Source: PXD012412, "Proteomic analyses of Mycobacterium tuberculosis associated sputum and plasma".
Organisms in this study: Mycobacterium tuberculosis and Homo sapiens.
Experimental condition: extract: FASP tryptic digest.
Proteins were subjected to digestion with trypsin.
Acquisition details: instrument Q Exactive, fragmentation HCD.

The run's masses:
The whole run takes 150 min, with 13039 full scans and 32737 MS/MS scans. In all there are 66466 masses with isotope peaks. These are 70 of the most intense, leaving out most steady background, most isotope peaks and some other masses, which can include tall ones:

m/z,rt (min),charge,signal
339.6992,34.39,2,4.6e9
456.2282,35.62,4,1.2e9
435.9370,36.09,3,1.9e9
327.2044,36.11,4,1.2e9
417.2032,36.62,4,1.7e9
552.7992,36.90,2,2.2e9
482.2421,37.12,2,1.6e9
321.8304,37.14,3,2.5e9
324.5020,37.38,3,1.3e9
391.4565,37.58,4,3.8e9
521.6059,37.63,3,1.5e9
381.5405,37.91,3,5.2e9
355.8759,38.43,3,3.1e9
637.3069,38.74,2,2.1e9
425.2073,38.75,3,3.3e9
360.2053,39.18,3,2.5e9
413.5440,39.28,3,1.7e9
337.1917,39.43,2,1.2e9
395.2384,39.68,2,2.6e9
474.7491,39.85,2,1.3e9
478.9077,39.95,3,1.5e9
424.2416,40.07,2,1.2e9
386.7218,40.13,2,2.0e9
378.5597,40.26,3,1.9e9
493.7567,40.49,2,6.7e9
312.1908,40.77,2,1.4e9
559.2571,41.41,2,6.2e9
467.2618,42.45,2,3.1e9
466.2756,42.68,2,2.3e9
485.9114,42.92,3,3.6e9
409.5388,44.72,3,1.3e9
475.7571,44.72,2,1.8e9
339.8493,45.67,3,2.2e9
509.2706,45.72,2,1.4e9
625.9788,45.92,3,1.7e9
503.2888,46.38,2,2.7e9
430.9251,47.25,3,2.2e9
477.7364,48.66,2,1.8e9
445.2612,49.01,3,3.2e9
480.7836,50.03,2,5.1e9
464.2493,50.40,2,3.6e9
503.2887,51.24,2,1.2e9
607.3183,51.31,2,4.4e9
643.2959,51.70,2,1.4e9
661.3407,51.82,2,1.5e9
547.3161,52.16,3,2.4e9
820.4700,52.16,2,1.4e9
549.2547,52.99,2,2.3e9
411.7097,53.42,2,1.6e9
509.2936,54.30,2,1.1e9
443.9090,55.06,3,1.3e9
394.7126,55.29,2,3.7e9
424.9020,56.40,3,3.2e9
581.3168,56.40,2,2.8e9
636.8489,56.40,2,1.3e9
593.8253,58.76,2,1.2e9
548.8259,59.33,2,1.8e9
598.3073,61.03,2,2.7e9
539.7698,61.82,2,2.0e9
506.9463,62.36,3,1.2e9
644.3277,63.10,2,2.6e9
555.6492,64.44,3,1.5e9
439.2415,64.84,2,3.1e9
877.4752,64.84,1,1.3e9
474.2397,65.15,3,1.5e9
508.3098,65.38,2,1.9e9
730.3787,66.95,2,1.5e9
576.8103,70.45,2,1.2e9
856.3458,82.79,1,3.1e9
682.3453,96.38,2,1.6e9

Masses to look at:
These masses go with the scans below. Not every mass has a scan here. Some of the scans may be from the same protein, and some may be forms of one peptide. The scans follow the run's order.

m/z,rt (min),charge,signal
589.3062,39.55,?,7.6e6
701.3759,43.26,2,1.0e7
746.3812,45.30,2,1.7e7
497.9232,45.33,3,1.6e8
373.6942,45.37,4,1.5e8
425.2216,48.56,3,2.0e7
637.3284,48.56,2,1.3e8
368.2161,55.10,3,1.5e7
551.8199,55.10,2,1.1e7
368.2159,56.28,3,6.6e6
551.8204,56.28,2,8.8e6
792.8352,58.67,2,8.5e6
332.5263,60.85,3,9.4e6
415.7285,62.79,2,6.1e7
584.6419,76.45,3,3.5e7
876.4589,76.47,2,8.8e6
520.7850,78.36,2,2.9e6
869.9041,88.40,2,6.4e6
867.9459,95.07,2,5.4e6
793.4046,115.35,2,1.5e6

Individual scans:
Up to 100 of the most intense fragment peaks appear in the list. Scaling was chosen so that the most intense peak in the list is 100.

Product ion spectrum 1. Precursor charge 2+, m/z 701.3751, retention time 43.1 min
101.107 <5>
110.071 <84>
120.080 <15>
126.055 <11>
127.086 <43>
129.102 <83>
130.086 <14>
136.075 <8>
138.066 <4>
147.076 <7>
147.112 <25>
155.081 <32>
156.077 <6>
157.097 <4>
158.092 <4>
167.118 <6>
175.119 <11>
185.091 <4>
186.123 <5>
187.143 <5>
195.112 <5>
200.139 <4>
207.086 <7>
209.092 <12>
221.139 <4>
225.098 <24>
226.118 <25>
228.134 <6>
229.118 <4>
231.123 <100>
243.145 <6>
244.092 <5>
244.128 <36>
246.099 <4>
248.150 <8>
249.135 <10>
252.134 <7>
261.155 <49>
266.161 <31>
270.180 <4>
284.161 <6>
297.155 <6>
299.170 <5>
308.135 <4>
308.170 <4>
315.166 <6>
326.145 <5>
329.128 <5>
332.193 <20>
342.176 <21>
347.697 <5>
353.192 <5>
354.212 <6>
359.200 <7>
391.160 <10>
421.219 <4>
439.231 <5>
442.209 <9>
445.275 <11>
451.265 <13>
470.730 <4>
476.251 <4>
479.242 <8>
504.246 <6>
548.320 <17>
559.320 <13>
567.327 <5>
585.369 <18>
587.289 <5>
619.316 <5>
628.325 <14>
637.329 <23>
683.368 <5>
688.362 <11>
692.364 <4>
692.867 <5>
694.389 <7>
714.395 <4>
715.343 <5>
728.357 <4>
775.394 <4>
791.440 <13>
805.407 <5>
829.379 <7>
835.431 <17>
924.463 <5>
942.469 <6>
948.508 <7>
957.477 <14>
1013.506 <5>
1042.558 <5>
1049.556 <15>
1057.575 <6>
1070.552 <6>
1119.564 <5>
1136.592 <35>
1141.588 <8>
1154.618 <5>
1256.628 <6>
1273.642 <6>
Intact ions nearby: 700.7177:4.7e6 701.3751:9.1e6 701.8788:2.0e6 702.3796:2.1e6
Fragment matches: 101.11 a1, 110.07 imm H, 120.08 imm F, 129.10 y1-H2O, 130.09 y1-NH3, 147.11 y1, 200.14 int NL-CO, 207.09 int HS-H2O, 225.10 int HS, 228.13 int NL, 243.15 y2-H2O, 244.09 int EN, 244.13 y2-NH3, 248.15 b2-H2O, 249.14 b2-NH3, 261.16 y2, 266.16 b2, 299.17 int NLA, 308.14 int HST-H2O, 315.17 y3-NH3, 326.15 int HST, 332.19 y3, 353.19 b3, 391.16 int FEN, 439.23 int HSTI, 445.28 y4, 470.73 b8-NH3^2+, 479.24 b8^2+, 504.25 int IFEN, 559.32 y5, 567.33 b5, 619.32 b11-H2O^2+, 628.33 b11^2+, 637.33 y11^2+, 688.36 y6, 692.36 precursor-H2O^2+, 692.87 precursor-NH3^2+, 714.40 b6, 835.43 y7, 948.51 y8, 957.48 b8, 1049.56 y9, 1070.55 b9, 1119.56 y10-NH3, 1136.59 y10, 1141.59 b10, 1256.63 y11-NH3, 1273.64 y11
Rank 1: KHSTIFENLANK
Est. probability: 99%
Source protein: Serotransferrin (TF, P02787)

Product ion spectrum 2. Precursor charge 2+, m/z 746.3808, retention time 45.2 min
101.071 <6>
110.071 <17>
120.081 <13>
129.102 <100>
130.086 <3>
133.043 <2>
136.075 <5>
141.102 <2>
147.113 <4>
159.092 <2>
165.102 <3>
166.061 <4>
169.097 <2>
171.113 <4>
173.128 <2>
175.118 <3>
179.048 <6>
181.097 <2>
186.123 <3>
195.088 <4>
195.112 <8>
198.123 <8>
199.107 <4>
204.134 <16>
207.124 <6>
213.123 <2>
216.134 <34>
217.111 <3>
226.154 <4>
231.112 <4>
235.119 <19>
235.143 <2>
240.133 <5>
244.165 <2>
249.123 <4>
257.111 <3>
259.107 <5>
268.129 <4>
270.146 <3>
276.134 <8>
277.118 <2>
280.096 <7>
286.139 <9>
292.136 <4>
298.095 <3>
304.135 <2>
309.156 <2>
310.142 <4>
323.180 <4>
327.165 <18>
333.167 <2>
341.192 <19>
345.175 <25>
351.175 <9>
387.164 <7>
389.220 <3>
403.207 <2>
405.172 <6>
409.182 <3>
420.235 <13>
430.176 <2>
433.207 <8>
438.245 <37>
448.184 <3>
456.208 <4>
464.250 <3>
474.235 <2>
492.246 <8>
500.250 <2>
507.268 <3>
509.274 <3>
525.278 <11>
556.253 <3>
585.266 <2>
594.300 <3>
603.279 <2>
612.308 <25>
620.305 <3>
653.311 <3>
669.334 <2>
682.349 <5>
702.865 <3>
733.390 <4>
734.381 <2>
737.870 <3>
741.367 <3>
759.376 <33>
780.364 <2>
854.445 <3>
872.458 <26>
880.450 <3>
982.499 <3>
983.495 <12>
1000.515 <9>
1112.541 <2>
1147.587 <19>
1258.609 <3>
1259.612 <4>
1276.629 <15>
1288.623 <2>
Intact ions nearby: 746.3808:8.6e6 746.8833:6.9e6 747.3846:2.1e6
Fragment matches: 101.07 imm Q, 110.07 imm H, 120.08 imm F, 129.10 y1-H2O, 130.09 y1-NH3, 147.11 y1, 186.12 y2-H2O, 195.09 int HG, 198.12 b2-H2O, 199.11 b2-NH3, 204.13 y2, 207.12 int PH-CO, 216.13 b2, 235.12 int PH, 249.12 int EF-CO, 259.11 int EF-H2O, 276.13 int FQ, 277.12 int EF, 323.18 y3-H2O, 327.17 b3-H2O, 341.19 y3, 345.18 b3, 389.22 int FQL, 409.18 int SSPH, 420.24 y4-H2O, 438.25 y4, 464.25 a4, 474.24 b4-H2O, 492.25 b4, 507.27 y5-H2O, 525.28 y5, 594.30 y6-H2O, 603.28 b5-NH3, 612.31 y6, 620.31 b5, 702.87 y12^2+, 733.39 b6, 737.87 precursor-NH3^2+, 741.37 y7-H2O, 759.38 y7, 854.45 y8-H2O, 872.46 y8, 880.45 b7, 982.50 y9-H2O, 983.50 y9-NH3, 1000.52 y9, 1147.59 y10, 1258.61 y11-H2O, 1259.61 y11-NH3, 1276.63 y11, 1288.62 b11
Rank 1: SKEFQLFSSPHGK
Est. probability: 99%
Source protein: Serotransferrin (TF, P02787)

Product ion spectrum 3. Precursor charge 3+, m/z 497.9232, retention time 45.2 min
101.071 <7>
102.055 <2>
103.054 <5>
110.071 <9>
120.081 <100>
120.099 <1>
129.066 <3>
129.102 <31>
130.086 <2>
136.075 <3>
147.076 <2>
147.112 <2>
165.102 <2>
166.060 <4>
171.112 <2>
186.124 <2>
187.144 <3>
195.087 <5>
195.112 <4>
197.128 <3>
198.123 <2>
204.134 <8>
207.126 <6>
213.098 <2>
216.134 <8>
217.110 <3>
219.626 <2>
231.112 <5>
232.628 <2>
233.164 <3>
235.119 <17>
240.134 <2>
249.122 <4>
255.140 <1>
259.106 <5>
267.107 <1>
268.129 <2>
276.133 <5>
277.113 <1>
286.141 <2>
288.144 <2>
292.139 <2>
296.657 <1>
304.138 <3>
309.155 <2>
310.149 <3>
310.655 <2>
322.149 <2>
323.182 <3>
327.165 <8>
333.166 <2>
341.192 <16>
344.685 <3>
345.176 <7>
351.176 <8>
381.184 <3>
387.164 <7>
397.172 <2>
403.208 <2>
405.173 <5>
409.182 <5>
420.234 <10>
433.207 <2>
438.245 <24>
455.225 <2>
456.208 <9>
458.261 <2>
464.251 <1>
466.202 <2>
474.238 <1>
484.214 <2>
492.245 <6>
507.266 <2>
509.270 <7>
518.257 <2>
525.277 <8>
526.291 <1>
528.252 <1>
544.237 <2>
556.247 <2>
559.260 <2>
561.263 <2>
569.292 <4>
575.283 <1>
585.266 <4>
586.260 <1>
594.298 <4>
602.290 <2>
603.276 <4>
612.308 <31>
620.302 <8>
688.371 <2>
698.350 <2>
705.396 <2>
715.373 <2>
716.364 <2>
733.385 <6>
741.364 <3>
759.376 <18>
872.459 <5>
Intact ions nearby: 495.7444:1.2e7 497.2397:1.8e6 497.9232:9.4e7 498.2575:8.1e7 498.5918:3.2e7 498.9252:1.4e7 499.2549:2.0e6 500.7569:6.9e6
Same neutral mass as scan 2, in a different charge state and at about the same time. Shared peaks include scan 2's y1, y2, y3, y4, y5, y6, y7 and y8.
Fragment matches: 101.07 imm Q, 102.06 imm E, 110.07 imm H, 120.08 imm F, 129.10 y1-H2O, 130.09 y1-NH3, 147.11 y1, 186.12 y2-H2O, 195.09 int HG, 198.12 b2-H2O, 204.13 y2, 216.13 b2, 219.63 y4^2+, 235.12 int PH, 276.13 int FQ, 292.14 int PHG, 304.14 int SPH-H2O, 310.66 b5^2+, 322.15 int SPH, 323.18 y3-H2O, 327.17 b3-H2O, 341.19 y3, 345.18 b3, 387.16 int EFQ-H2O, 405.17 int EFQ, 409.18 int SSPH, 420.23 y4-H2O, 438.25 y4, 464.25 a4, 474.24 b4-H2O, 492.25 b4, 507.27 y5-H2O, 518.26 int EFQL, 525.28 y5, 594.30 y6-H2O, 602.29 b5-H2O, 603.28 b5-NH3, 612.31 y6, 620.30 b5, 715.37 b6-H2O, 716.36 b6-NH3, 733.39 b6, 741.36 y7-H2O, 759.38 y7, 872.46 y8
Rank 1: SKEFQLFSSPHGK
Est. probability: 99%
Source protein: Serotransferrin (TF, P02787)

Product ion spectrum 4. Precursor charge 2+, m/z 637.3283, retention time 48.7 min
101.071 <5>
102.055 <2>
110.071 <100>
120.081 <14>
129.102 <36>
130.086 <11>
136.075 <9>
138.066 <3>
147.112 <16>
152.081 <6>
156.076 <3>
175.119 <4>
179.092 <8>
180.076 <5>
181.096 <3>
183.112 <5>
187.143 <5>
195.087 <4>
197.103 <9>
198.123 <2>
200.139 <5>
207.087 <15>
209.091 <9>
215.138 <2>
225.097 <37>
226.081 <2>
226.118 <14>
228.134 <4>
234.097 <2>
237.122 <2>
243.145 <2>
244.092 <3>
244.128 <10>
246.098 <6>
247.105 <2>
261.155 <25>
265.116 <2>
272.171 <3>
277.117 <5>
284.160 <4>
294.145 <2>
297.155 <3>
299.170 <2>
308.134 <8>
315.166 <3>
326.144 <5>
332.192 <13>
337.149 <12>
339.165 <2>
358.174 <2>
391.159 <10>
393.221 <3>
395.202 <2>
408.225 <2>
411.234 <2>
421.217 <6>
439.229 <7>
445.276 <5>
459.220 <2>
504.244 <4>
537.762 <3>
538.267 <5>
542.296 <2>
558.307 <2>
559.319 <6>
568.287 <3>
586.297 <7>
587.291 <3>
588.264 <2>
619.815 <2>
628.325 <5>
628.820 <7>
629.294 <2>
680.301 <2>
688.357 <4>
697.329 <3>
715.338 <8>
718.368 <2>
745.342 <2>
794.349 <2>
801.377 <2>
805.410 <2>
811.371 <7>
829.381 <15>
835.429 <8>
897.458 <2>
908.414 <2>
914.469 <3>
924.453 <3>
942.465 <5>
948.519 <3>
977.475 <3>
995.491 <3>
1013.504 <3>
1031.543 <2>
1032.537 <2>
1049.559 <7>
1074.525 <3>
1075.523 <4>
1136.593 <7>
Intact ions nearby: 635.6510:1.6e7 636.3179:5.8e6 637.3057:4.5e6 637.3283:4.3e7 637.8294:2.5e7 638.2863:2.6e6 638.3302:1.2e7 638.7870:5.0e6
Relative to scan 1, this peptide measures about 128.09 Da lighter. The peaks in common include scan 1's y3, y4, y5, y6, y7, y8, y9 and y10. Moved by the same mass: scan 1's b3 to 225.10 (b2 here), b5 to 439.23 (b4 here), b6 to 586.30 (b5 here), b8 to 829.38 (b7 here), b9 to 942.47 (b8 here).
Fragment matches: 102.06 imm E, 110.07 imm H, 120.08 imm F, 129.10 y1-H2O, 130.09 y1-NH3, 147.11 y1, 187.14 int TI-CO, 197.10 a2, 200.14 int NL-CO, 207.09 b2-H2O, 215.14 int TI, 225.10 b2, 226.08 int EN-H2O, 228.13 int NL, 243.15 y2-H2O, 244.09 int EN, 244.13 y2-NH3, 261.16 y2, 277.12 int FE, 299.17 int NLA, 308.13 b3-H2O, 315.17 y3-NH3, 326.14 b3, 332.19 y3, 358.17 b6^2+, 391.16 int FEN, 411.23 a4, 421.22 b4-H2O, 439.23 b4, 445.28 y4, 504.24 int IFEN, 542.30 y5-NH3, 559.32 y5, 568.29 b5-H2O, 586.30 b5, 628.33 precursor-H2O^2+, 628.82 precursor-NH3^2+, 688.36 y6, 697.33 b6-H2O, 715.34 b6, 811.37 b7-H2O, 829.38 b7, 835.43 y7, 914.47 a8, 924.45 b8-H2O, 942.47 b8, 948.52 y8, 995.49 b9-H2O, 1013.50 b9, 1031.54 y9-H2O, 1032.54 y9-NH3, 1049.56 y9, 1136.59 y10
Rank 1: HSTIFENLANK
Est. probability: 99%
Source protein: Serotransferrin (TF, P02787)

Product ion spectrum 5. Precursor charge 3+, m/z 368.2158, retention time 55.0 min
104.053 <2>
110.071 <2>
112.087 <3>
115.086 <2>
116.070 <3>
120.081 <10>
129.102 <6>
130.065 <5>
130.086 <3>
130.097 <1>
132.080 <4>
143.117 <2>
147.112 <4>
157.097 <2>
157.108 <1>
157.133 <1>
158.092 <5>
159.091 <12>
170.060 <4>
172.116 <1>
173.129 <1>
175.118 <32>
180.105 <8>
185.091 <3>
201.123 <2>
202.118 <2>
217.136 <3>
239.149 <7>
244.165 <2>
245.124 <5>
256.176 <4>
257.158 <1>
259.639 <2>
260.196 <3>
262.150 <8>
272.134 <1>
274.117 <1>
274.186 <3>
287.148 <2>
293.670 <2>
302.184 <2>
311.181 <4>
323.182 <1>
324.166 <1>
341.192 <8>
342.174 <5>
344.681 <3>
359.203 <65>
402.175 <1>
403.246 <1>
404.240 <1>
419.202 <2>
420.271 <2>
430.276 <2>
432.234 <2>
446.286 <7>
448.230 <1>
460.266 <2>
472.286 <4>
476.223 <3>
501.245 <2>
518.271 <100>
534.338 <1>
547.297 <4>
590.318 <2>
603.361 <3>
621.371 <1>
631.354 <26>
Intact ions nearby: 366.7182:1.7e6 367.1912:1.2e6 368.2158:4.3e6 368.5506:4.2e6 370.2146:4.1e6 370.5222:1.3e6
Fragment matches: 112.09 imm R-NH3, 120.08 b2-NH3^2+, 157.10 int PS-CO, 157.11 y1-H2O, 158.09 y1-NH3, 175.12 y1, 180.11 y3^2+, 185.09 int PS, 239.15 b2-NH3, 245.12 y2-NH3, 256.18 b2, 259.64 b4^2+, 262.15 y2, 341.19 y3-H2O, 342.17 y3-NH3, 359.20 y3, 403.25 b3, 419.20 int RFD, 472.29 y4, 501.25 b4-NH3, 518.27 b4, 603.36 a5, 631.35 b5
Rank 1: VRFDILPSR
Est. probability: 99%
Source protein: Protein-glutamine gamma-glutamyltransferase E (TGM3, Q08188)

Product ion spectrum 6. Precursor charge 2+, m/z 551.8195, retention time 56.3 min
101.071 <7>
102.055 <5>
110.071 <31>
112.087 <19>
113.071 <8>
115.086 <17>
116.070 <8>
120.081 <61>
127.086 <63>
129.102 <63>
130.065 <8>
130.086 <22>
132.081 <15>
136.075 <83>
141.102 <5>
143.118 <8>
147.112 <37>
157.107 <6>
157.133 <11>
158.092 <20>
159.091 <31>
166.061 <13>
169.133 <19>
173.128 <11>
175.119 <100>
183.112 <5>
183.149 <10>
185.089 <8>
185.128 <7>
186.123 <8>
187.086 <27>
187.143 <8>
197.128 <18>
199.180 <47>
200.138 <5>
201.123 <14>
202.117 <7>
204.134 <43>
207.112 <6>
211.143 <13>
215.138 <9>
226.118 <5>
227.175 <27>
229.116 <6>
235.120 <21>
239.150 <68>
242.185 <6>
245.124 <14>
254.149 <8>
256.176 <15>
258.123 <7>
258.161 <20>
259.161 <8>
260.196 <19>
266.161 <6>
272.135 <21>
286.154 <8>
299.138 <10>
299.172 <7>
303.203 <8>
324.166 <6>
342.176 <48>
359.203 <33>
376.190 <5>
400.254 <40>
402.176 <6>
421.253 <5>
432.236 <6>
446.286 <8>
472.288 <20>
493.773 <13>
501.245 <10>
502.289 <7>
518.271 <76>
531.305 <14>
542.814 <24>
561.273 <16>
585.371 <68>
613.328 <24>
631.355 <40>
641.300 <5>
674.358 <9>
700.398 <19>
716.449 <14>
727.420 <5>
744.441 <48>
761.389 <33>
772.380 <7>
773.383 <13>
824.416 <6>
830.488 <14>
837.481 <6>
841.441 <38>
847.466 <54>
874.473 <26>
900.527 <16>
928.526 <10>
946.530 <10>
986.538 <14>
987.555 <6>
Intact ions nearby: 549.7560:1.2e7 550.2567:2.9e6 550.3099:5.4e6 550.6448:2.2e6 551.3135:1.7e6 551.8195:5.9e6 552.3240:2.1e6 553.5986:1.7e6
The same neutral mass as scan 5, in a different charge state. Shared peaks include that scan's b2, b4, b5, y1, y3 and y4.
Fragment matches: 112.09 imm R-NH3, 120.08 imm F, 157.11 y1-H2O, 158.09 y1-NH3, 175.12 y1, 239.15 b2-NH3, 245.12 y2-NH3, 256.18 b2, 342.18 y3-NH3, 359.20 y3, 421.25 b7^2+, 472.29 y4, 493.77 y8-NH3^2+, 501.25 b4-NH3, 502.29 y8^2+, 518.27 b4, 542.81 precursor-H2O^2+, 585.37 y5, 631.36 b5, 700.40 y6, 716.45 a6, 727.42 b6-NH3, 744.44 b6, 847.47 y7, 900.53 a8, 928.53 b8, 986.54 y8-NH3
Rank 1: VRFDILPSR
Est. probability: 99%
Source protein: Protein-glutamine gamma-glutamyltransferase E (TGM3, Q08188)

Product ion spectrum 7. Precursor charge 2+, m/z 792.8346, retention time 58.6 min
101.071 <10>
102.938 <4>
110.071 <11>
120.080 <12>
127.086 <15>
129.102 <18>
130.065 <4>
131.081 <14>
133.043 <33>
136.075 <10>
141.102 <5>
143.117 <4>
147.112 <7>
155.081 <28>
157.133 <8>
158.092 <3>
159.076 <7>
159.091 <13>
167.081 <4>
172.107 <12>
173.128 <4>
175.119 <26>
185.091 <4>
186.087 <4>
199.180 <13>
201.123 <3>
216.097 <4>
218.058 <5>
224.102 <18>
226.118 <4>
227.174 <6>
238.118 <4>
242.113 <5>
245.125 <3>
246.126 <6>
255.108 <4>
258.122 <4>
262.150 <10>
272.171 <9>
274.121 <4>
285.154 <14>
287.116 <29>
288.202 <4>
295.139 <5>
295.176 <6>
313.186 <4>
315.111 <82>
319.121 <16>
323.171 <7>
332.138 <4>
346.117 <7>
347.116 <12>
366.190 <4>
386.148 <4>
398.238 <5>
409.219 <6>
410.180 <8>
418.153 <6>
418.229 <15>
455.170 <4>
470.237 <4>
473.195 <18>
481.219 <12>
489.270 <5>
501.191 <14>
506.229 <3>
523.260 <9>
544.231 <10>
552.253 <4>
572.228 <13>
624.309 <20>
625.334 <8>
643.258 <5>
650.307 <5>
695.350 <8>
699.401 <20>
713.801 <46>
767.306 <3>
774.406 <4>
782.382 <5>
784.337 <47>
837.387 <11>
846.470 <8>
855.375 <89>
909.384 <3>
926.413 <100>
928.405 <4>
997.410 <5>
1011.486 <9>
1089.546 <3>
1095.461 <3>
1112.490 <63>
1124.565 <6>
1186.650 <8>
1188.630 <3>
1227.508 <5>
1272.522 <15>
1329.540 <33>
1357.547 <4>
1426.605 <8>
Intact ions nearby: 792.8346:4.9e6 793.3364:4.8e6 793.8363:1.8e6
Fragment matches: 120.08 imm F, 127.09 int PG-CO, 131.08 a2, 133.04 imm C(cam), 155.08 int PG, 158.09 y1-NH3, 159.08 b2, 159.09 imm W, 175.12 y1, 216.10 int TN, 218.06 int GC(cam), 226.12 int APG, 238.12 b3-H2O, 245.13 y2-NH3, 258.12 int WA, 262.15 y2, 295.14 b4-H2O, 315.11 int PGC(cam), 319.12 int C(cam)W-CO, 347.12 int C(cam)W, 386.15 int APGC(cam), 409.22 y3, 418.15 int C(cam)WA, 455.17 b5-H2O, 501.19 int PGC(cam)W, 506.23 y4-NH3, 523.26 y4, 572.23 int PGC(cam)WA, 624.31 y5, 713.80 y12^2+, 767.31 y6-NH3, 784.34 y6, 855.38 y7, 909.38 y8-NH3, 926.41 y8, 1095.46 y9-NH3, 1112.49 y9, 1272.52 y10, 1329.54 y11, 1426.61 y12
Rank 1: SAPGC(cam)WAAC(cam)TNFSR
Est. probability: 99%
Source protein: Proteolipid protein 2 (PLP2, Q04941)

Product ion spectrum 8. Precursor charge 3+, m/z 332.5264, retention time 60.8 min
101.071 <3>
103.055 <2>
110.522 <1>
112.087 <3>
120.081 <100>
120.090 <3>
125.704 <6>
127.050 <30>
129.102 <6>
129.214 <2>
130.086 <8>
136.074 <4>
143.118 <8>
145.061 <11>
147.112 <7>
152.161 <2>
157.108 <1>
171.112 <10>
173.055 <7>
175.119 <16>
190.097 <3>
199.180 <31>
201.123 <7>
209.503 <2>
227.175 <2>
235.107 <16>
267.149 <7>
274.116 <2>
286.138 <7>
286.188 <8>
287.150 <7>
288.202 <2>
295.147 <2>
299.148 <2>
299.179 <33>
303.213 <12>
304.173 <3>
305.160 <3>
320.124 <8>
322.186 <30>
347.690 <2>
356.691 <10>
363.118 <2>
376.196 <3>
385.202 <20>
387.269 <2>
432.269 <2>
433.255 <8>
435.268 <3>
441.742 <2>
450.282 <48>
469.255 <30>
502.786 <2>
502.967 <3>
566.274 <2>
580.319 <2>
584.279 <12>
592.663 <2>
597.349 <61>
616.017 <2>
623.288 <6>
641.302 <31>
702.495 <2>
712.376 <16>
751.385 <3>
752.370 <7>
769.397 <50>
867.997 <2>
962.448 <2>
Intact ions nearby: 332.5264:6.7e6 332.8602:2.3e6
Fragment matches: 112.09 imm R-NH3, 120.08 imm F, 129.10 y1-H2O, 130.09 y1-NH3, 143.12 int LG-CO, 145.06 int GD-CO, 147.11 y1, 171.11 int LG, 173.06 int GD, 199.18 a2, 227.18 b2, 286.14 int LGD, 286.19 y2-NH3, 299.18 y4^2+, 303.21 y2, 304.17 int FR, 320.12 int GDF, 347.69 y5-H2O^2+, 356.69 y5^2+, 376.20 y6-H2O^2+, 385.20 y6^2+, 432.27 y3-H2O, 433.26 y3-NH3, 441.74 y7^2+, 450.28 y3, 566.27 int DFFR, 580.32 y4-NH3, 597.35 y4, 712.38 y5, 751.39 y6-H2O, 752.37 y6-NH3, 769.40 y6
Rank 1: LLGDFFRK
Est. probability: 99%
Source protein: Cathelicidin antimicrobial peptide (CAMP, P49913)

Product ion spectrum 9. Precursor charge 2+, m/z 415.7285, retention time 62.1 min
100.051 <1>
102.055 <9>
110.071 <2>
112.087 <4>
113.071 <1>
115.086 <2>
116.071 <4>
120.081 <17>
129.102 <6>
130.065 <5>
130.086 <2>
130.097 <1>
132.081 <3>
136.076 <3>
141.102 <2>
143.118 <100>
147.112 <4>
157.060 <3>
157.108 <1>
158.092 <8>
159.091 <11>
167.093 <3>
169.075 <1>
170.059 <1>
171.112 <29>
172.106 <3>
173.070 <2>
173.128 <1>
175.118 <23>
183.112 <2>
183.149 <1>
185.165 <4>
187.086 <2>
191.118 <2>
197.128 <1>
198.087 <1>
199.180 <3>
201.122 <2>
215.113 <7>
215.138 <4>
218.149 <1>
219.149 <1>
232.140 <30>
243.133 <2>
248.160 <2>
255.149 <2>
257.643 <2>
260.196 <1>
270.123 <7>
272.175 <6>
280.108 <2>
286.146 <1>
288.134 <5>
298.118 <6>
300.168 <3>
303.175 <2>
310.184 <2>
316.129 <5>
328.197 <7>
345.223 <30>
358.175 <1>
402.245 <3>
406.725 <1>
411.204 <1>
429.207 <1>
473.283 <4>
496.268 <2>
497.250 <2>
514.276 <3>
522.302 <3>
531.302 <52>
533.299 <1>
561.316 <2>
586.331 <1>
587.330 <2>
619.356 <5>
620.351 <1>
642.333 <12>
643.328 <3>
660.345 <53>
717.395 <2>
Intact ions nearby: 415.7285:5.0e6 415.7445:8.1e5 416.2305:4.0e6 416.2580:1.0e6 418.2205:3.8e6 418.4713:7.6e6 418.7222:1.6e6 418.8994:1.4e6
Fragment matches: 102.06 imm E, 112.09 imm R-NH3, 143.12 a2, 157.11 y1-H2O, 158.09 y1-NH3, 159.09 imm W, 171.11 b2, 175.12 y1, 215.11 y2-NH3, 215.14 int LE-CO, 232.14 y2, 243.13 int LE, 257.64 y4-NH3^2+, 272.18 int WL-CO, 288.13 int EW-CO, 298.12 int EW-H2O, 300.17 int WL, 316.13 int EW, 328.20 y3-NH3, 345.22 y3, 406.73 precursor-H2O^2+, 514.28 y4-NH3, 531.30 y4, 642.33 y5-H2O, 660.35 y5
Rank 1: GLEWLGR
Est. probability: 80%

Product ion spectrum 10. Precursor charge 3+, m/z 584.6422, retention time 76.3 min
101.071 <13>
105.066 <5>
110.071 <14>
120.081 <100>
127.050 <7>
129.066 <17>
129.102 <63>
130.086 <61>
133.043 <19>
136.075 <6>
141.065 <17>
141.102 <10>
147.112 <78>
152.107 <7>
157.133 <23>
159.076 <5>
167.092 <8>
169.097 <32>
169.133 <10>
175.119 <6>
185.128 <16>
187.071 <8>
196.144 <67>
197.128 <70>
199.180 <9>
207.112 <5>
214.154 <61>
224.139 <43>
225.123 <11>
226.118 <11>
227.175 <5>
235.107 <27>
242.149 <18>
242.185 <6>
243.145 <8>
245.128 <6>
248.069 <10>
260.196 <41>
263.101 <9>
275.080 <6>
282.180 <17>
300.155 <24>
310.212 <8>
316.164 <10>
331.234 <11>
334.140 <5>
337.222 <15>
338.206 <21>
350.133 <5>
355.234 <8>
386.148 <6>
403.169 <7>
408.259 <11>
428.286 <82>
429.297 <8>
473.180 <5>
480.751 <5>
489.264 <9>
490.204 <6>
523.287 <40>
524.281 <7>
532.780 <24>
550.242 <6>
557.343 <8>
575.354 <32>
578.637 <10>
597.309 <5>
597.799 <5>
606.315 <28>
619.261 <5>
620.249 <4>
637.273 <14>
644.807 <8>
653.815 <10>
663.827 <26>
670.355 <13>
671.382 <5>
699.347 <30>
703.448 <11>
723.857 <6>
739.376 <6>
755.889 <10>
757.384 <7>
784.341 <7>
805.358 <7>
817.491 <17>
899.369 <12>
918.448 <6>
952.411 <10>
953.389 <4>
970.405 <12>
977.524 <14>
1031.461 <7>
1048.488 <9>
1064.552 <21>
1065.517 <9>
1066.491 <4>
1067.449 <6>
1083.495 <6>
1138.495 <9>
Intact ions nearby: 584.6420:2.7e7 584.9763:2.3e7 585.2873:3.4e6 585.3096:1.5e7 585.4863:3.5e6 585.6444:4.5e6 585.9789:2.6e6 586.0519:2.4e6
Fragment matches: 101.07 a1, 120.08 imm F, 129.10 y1-H2O, 130.09 y1-NH3, 133.04 imm C(cam), 141.10 int PA-CO, 147.11 y1, 157.13 int LA-CO, 159.08 int AD-CO, 169.10 int PA, 185.13 int LA, 187.07 int AD, 199.18 int LL-CO, 207.11 int FS-CO, 214.15 a2, 224.14 b2-H2O, 225.12 b2-NH3, 227.18 int LL, 235.11 int FS, 242.15 b2, 242.19 y2-H2O, 243.15 int NK, 245.13 int FP, 248.07 int SC(cam), 260.20 y2, 263.10 int DF, 275.08 int C(cam)N, 282.18 int PAI, 300.16 int LAD, 316.16 int FPA, 331.23 y3, 334.14 int ADF, 337.22 b3-H2O, 338.21 b3-NH3, 350.13 int DFS, 355.23 b3, 408.26 b4-H2O, 428.29 y4, 480.75 y8-NH3^2+, 489.26 y8^2+, 490.20 int SC(cam)NK, 523.29 b5-H2O, 532.78 y9^2+, 550.24 int C(cam)NKF, 575.35 y5, 578.64 precursor-H2O^3+, 597.31 y10-H2O^2+, 597.80 y10-NH3^2+, 606.32 y10^2+, 653.82 b11-H2O^2+, 663.83 y11^2+, 670.36 b6-H2O, 699.35 y12^2+, 703.45 y6, 755.89 y13^2+, 757.38 b7-H2O, 817.49 y7, 977.52 y8, 1031.46 b9-H2O, 1064.55 y9
Rank 1: QLLADFSC(cam)NKFPAIK
Est. probability: 99%
Source protein: Protein-glutamine gamma-glutamyltransferase E (TGM3, Q08188)

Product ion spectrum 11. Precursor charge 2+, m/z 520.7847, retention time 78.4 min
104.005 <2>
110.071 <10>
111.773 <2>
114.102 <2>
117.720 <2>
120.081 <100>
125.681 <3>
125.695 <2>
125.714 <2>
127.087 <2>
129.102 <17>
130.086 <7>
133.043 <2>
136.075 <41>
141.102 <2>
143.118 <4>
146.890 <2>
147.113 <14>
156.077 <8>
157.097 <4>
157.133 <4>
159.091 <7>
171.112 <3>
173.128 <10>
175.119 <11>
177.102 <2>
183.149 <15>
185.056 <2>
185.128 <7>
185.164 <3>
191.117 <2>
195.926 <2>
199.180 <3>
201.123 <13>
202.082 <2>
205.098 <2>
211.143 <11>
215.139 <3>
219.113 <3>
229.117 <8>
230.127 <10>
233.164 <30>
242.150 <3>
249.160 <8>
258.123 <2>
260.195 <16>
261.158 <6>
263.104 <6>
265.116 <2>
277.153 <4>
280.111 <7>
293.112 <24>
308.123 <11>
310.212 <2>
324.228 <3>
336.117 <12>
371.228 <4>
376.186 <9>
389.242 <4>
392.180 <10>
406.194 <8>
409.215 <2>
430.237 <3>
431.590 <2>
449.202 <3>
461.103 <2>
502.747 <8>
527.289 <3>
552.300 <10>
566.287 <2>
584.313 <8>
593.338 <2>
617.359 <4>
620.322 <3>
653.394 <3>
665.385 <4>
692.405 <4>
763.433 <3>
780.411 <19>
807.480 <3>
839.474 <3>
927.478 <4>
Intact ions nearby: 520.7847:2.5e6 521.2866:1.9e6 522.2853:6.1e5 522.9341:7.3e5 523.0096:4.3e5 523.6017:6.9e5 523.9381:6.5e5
Fragment matches: 120.08 imm F, 129.10 y1-H2O, 130.09 y1-NH3, 136.08 imm Y, 147.11 y1, 201.12 int DI-CO, 229.12 int DI, 233.16 a2, 249.16 int IY-CO, 260.20 y2, 261.16 b2, 263.10 int FD, 265.12 int YE-CO, 277.15 int IY, 293.11 int YE, 371.23 y3-H2O, 376.19 b3, 389.24 y3, 392.18 int DIY, 406.19 int IYE, 552.30 y4, 665.39 y5, 780.41 y6, 927.48 y7
Rank 1: LFDIYEIK
Est. probability: 99%
Source protein: Annexin A11 (ANXA11, P50995)

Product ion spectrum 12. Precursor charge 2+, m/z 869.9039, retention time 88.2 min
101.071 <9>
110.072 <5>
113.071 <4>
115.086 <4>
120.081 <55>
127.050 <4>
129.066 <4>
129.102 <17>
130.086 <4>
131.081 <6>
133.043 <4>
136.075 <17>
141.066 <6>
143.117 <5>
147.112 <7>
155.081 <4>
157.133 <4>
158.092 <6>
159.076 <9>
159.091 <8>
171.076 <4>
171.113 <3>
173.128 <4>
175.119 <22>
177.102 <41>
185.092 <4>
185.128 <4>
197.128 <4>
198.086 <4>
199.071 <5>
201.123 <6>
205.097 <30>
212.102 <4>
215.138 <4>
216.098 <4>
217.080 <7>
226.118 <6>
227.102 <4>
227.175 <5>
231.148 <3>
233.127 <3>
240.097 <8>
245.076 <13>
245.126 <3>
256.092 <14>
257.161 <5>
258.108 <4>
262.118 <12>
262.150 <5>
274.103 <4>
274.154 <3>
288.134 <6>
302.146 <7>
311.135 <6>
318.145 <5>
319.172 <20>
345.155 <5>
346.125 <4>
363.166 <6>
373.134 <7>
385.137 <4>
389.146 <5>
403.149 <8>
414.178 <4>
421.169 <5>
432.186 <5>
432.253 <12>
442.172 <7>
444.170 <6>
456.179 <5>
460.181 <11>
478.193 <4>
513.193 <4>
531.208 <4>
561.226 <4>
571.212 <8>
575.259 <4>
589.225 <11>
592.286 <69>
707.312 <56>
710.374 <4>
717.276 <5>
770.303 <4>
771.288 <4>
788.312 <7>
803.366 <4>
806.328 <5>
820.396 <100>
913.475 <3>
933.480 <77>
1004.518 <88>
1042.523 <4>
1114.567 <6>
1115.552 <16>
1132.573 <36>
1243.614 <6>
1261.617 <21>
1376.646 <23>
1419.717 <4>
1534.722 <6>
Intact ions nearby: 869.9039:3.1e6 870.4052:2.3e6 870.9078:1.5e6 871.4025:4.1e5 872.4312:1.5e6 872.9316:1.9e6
Fragment matches: 101.07 imm Q, 120.08 imm F, 131.08 int GT-CO, 133.04 imm C(cam), 141.07 int GT-H2O, 143.12 int LG-CO, 157.13 int AI-CO, 158.09 y1-NH3, 159.08 int GT, 171.11 int LG, 175.12 y1, 177.10 a2, 185.13 int AI, 199.07 int TD-H2O, 205.10 b2, 217.08 int TD, 227.18 int II, 240.10 int EQ-H2O, 245.08 int DE, 245.13 y2-NH3, 256.09 int GTD-H2O, 258.11 int EQ, 262.12 b3, 262.15 y2, 274.10 int GTD, 302.15 y3-NH3, 319.17 y3, 345.16 b4-H2O, 346.13 int TDE, 363.17 b4, 373.13 int DEQ, 389.15 int IDC(cam), 421.17 int FGTD, 432.25 y4, 444.17 int DEQA, 460.18 b5-H2O, 478.19 b5, 575.26 y5-NH3, 589.23 b6-H2O, 592.29 y5, 707.31 y6, 717.28 b7-H2O, 788.31 b8-H2O, 803.37 y7-NH3, 806.33 b8, 820.40 y7, 933.48 y8, 1004.52 y9, 1114.57 y10-H2O, 1115.55 y10-NH3, 1132.57 y10, 1243.61 y11-H2O, 1261.62 y11, 1376.65 y12, 1534.72 y14
Rank 1: GFGTDEQAIIDC(cam)LGSR
Est. probability: 99%
Source protein: Annexin A11 (ANXA11, P50995)

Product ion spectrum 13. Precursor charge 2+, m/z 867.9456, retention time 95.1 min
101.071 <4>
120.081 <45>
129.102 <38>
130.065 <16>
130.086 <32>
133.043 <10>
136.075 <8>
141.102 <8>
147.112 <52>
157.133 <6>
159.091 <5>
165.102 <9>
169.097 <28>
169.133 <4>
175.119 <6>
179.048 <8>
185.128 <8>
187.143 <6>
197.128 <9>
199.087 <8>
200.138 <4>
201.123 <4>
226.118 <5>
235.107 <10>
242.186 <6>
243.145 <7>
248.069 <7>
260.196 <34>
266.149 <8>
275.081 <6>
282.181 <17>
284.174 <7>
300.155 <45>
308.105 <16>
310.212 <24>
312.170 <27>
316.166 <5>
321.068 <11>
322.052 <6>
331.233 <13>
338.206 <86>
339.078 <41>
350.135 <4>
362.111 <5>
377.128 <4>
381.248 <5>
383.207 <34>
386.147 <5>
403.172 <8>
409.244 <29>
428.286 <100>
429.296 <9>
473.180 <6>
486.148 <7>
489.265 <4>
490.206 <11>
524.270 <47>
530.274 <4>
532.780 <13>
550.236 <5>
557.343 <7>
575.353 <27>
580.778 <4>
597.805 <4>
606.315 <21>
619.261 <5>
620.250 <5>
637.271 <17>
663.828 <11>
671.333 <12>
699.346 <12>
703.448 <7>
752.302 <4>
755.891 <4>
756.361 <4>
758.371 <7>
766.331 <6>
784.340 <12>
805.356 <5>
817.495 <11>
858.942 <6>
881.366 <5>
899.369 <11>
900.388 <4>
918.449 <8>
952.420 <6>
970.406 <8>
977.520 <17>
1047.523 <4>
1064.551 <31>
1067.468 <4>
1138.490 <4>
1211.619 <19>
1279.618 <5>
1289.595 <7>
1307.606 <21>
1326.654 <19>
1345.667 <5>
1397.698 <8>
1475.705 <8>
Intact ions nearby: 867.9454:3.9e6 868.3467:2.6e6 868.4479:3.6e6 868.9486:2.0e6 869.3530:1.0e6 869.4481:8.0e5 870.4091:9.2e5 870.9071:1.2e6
Compared with scan 10, this peptide measures about 17.03 Da lighter. The peaks in common include that scan's y8, y8^2+, y9, y9^2+, y10^2+, y11^2+, y12^2+ and y13^2+. Shifted by that mass: that scan's b3 to 338.21.
Fragment matches: 101.07 imm Q, 120.08 imm F, 129.10 y1-H2O, 130.09 y1-NH3, 133.04 imm C(cam), 141.10 int PA-CO, 147.11 y1, 157.13 int LA-CO, 169.10 int PA, 185.13 int LA, 197.13 a2, 235.11 int FS, 242.19 y2-H2O, 243.15 int NK, 248.07 int SC(cam), 260.20 y2, 275.08 int C(cam)N, 282.18 int PAI, 300.16 int LAD, 310.21 a3, 316.17 int FPA, 331.23 y3, 338.21 b3, 350.14 int DFS, 362.11 int SC(cam)N, 381.25 a4, 403.17 int C(cam)NK, 409.24 b4, 428.29 y4, 489.27 y8^2+, 490.21 int SC(cam)NK, 524.27 b5, 532.78 y9^2+, 575.35 y5, 580.78 b10^2+, 597.81 y10-NH3^2+, 606.32 y10^2+, 663.83 y11^2+, 671.33 b6, 699.35 y12^2+, 703.45 y6, 755.89 y13^2+, 758.37 b7, 817.50 y7, 858.94 precursor-H2O^2+, 900.39 b8-H2O, 977.52 y8, 1047.52 y9-NH3, 1064.55 y9, 1211.62 y10, 1279.62 a11, 1289.60 b11-H2O, 1307.61 b11, 1326.65 y11, 1475.71 b13
Rank 1: (pyro)-QLLADFSC(cam)NKFPAIK
Est. probability: 99%
Source protein: Protein-glutamine gamma-glutamyltransferase E (TGM3, Q08188)

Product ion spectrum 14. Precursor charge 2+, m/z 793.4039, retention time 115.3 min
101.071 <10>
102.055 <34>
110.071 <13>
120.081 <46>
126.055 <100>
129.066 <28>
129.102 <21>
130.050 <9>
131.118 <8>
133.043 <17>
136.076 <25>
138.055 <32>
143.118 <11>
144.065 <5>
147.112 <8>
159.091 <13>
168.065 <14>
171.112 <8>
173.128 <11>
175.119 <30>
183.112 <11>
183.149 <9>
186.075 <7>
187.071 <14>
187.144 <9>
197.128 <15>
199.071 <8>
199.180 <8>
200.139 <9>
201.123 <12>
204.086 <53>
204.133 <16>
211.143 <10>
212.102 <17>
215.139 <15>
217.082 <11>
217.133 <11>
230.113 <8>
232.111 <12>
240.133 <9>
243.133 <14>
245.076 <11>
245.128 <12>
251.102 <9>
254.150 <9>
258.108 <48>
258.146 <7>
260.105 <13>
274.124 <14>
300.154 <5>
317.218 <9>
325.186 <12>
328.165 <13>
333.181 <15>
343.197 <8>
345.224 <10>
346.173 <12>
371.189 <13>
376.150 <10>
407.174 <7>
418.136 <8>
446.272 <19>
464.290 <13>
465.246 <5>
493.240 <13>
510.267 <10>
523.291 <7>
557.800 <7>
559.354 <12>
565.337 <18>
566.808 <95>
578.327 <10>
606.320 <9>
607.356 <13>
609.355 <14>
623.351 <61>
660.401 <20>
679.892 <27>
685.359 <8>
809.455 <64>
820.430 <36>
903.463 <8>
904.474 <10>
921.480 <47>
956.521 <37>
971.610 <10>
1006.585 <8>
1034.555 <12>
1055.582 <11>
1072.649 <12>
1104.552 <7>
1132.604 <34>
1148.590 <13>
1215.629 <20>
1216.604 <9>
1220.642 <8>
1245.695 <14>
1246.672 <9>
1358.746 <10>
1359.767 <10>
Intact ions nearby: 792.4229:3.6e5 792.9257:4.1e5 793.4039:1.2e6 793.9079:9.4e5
Fragment matches: 101.07 a2, 102.06 imm E, 120.08 imm F, 129.07 b2, 129.10 y1-H2O, 133.04 imm C(cam), 147.11 y1, 204.13 y2, 230.11 a3, 258.11 b3, 300.15 int GEL, 317.22 y3, 328.17 int PFT-H2O, 343.20 a4, 346.17 int PFT, 371.19 b4, 407.17 int C(cam)VF, 446.27 y4-H2O, 464.29 y4, 493.24 int FPFT, 565.34 y5, 809.46 y7, 956.52 y8, 1055.58 y9, 1215.63 y10
Rank 1: AGELC(cam)VFPFTFLGK
Est. probability: 99%
Source protein: Matrix metalloproteinase-9 (MMP9, P14780)

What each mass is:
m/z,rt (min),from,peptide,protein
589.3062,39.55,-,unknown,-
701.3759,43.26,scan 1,KHSTIFENLANK,TF
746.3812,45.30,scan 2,SKEFQLFSSPHGK,TF
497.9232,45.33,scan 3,SKEFQLFSSPHGK,TF
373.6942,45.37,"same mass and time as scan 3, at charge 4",SKEFQLFSSPHGK,TF
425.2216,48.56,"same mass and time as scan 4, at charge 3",HSTIFENLANK,TF
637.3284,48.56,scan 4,HSTIFENLANK,TF
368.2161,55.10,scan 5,VRFDILPSR,TGM3
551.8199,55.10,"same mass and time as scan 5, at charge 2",VRFDILPSR,TGM3
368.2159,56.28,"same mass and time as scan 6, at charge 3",VRFDILPSR,TGM3
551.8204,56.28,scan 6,VRFDILPSR,TGM3
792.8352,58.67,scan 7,SAPGC(cam)WAAC(cam)TNFSR,PLP2
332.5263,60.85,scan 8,LLGDFFRK,CAMP
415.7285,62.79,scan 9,GLEWLGR (uncertain),-
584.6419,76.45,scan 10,QLLADFSC(cam)NKFPAIK,TGM3
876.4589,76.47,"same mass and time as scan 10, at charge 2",QLLADFSC(cam)NKFPAIK,TGM3
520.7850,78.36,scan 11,LFDIYEIK,ANXA11
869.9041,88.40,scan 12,GFGTDEQAIIDC(cam)LGSR,ANXA11
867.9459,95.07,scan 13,(pyro)-QLLADFSC(cam)NKFPAIK,TGM3
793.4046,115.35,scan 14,AGELC(cam)VFPFTFLGK,MMP9

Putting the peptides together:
- Scans 1, 2, 3 and 4: 3 peptides of Serotransferrin (TF, P02787). These scans cover residues 225-236 and 298-310 of its 698 residues.
- Scans 5, 6, 10 and 13: 2 peptides of Protein-glutamine gamma-glutamyltransferase E (TGM3, Q08188). These scans cover residues 657-665 and 670-684 of its 693 residues.
- Scans 11 and 12: 2 peptides of Annexin A11 (ANXA11, P50995). These scans cover residues 215-230 and 275-282 of its 505 residues.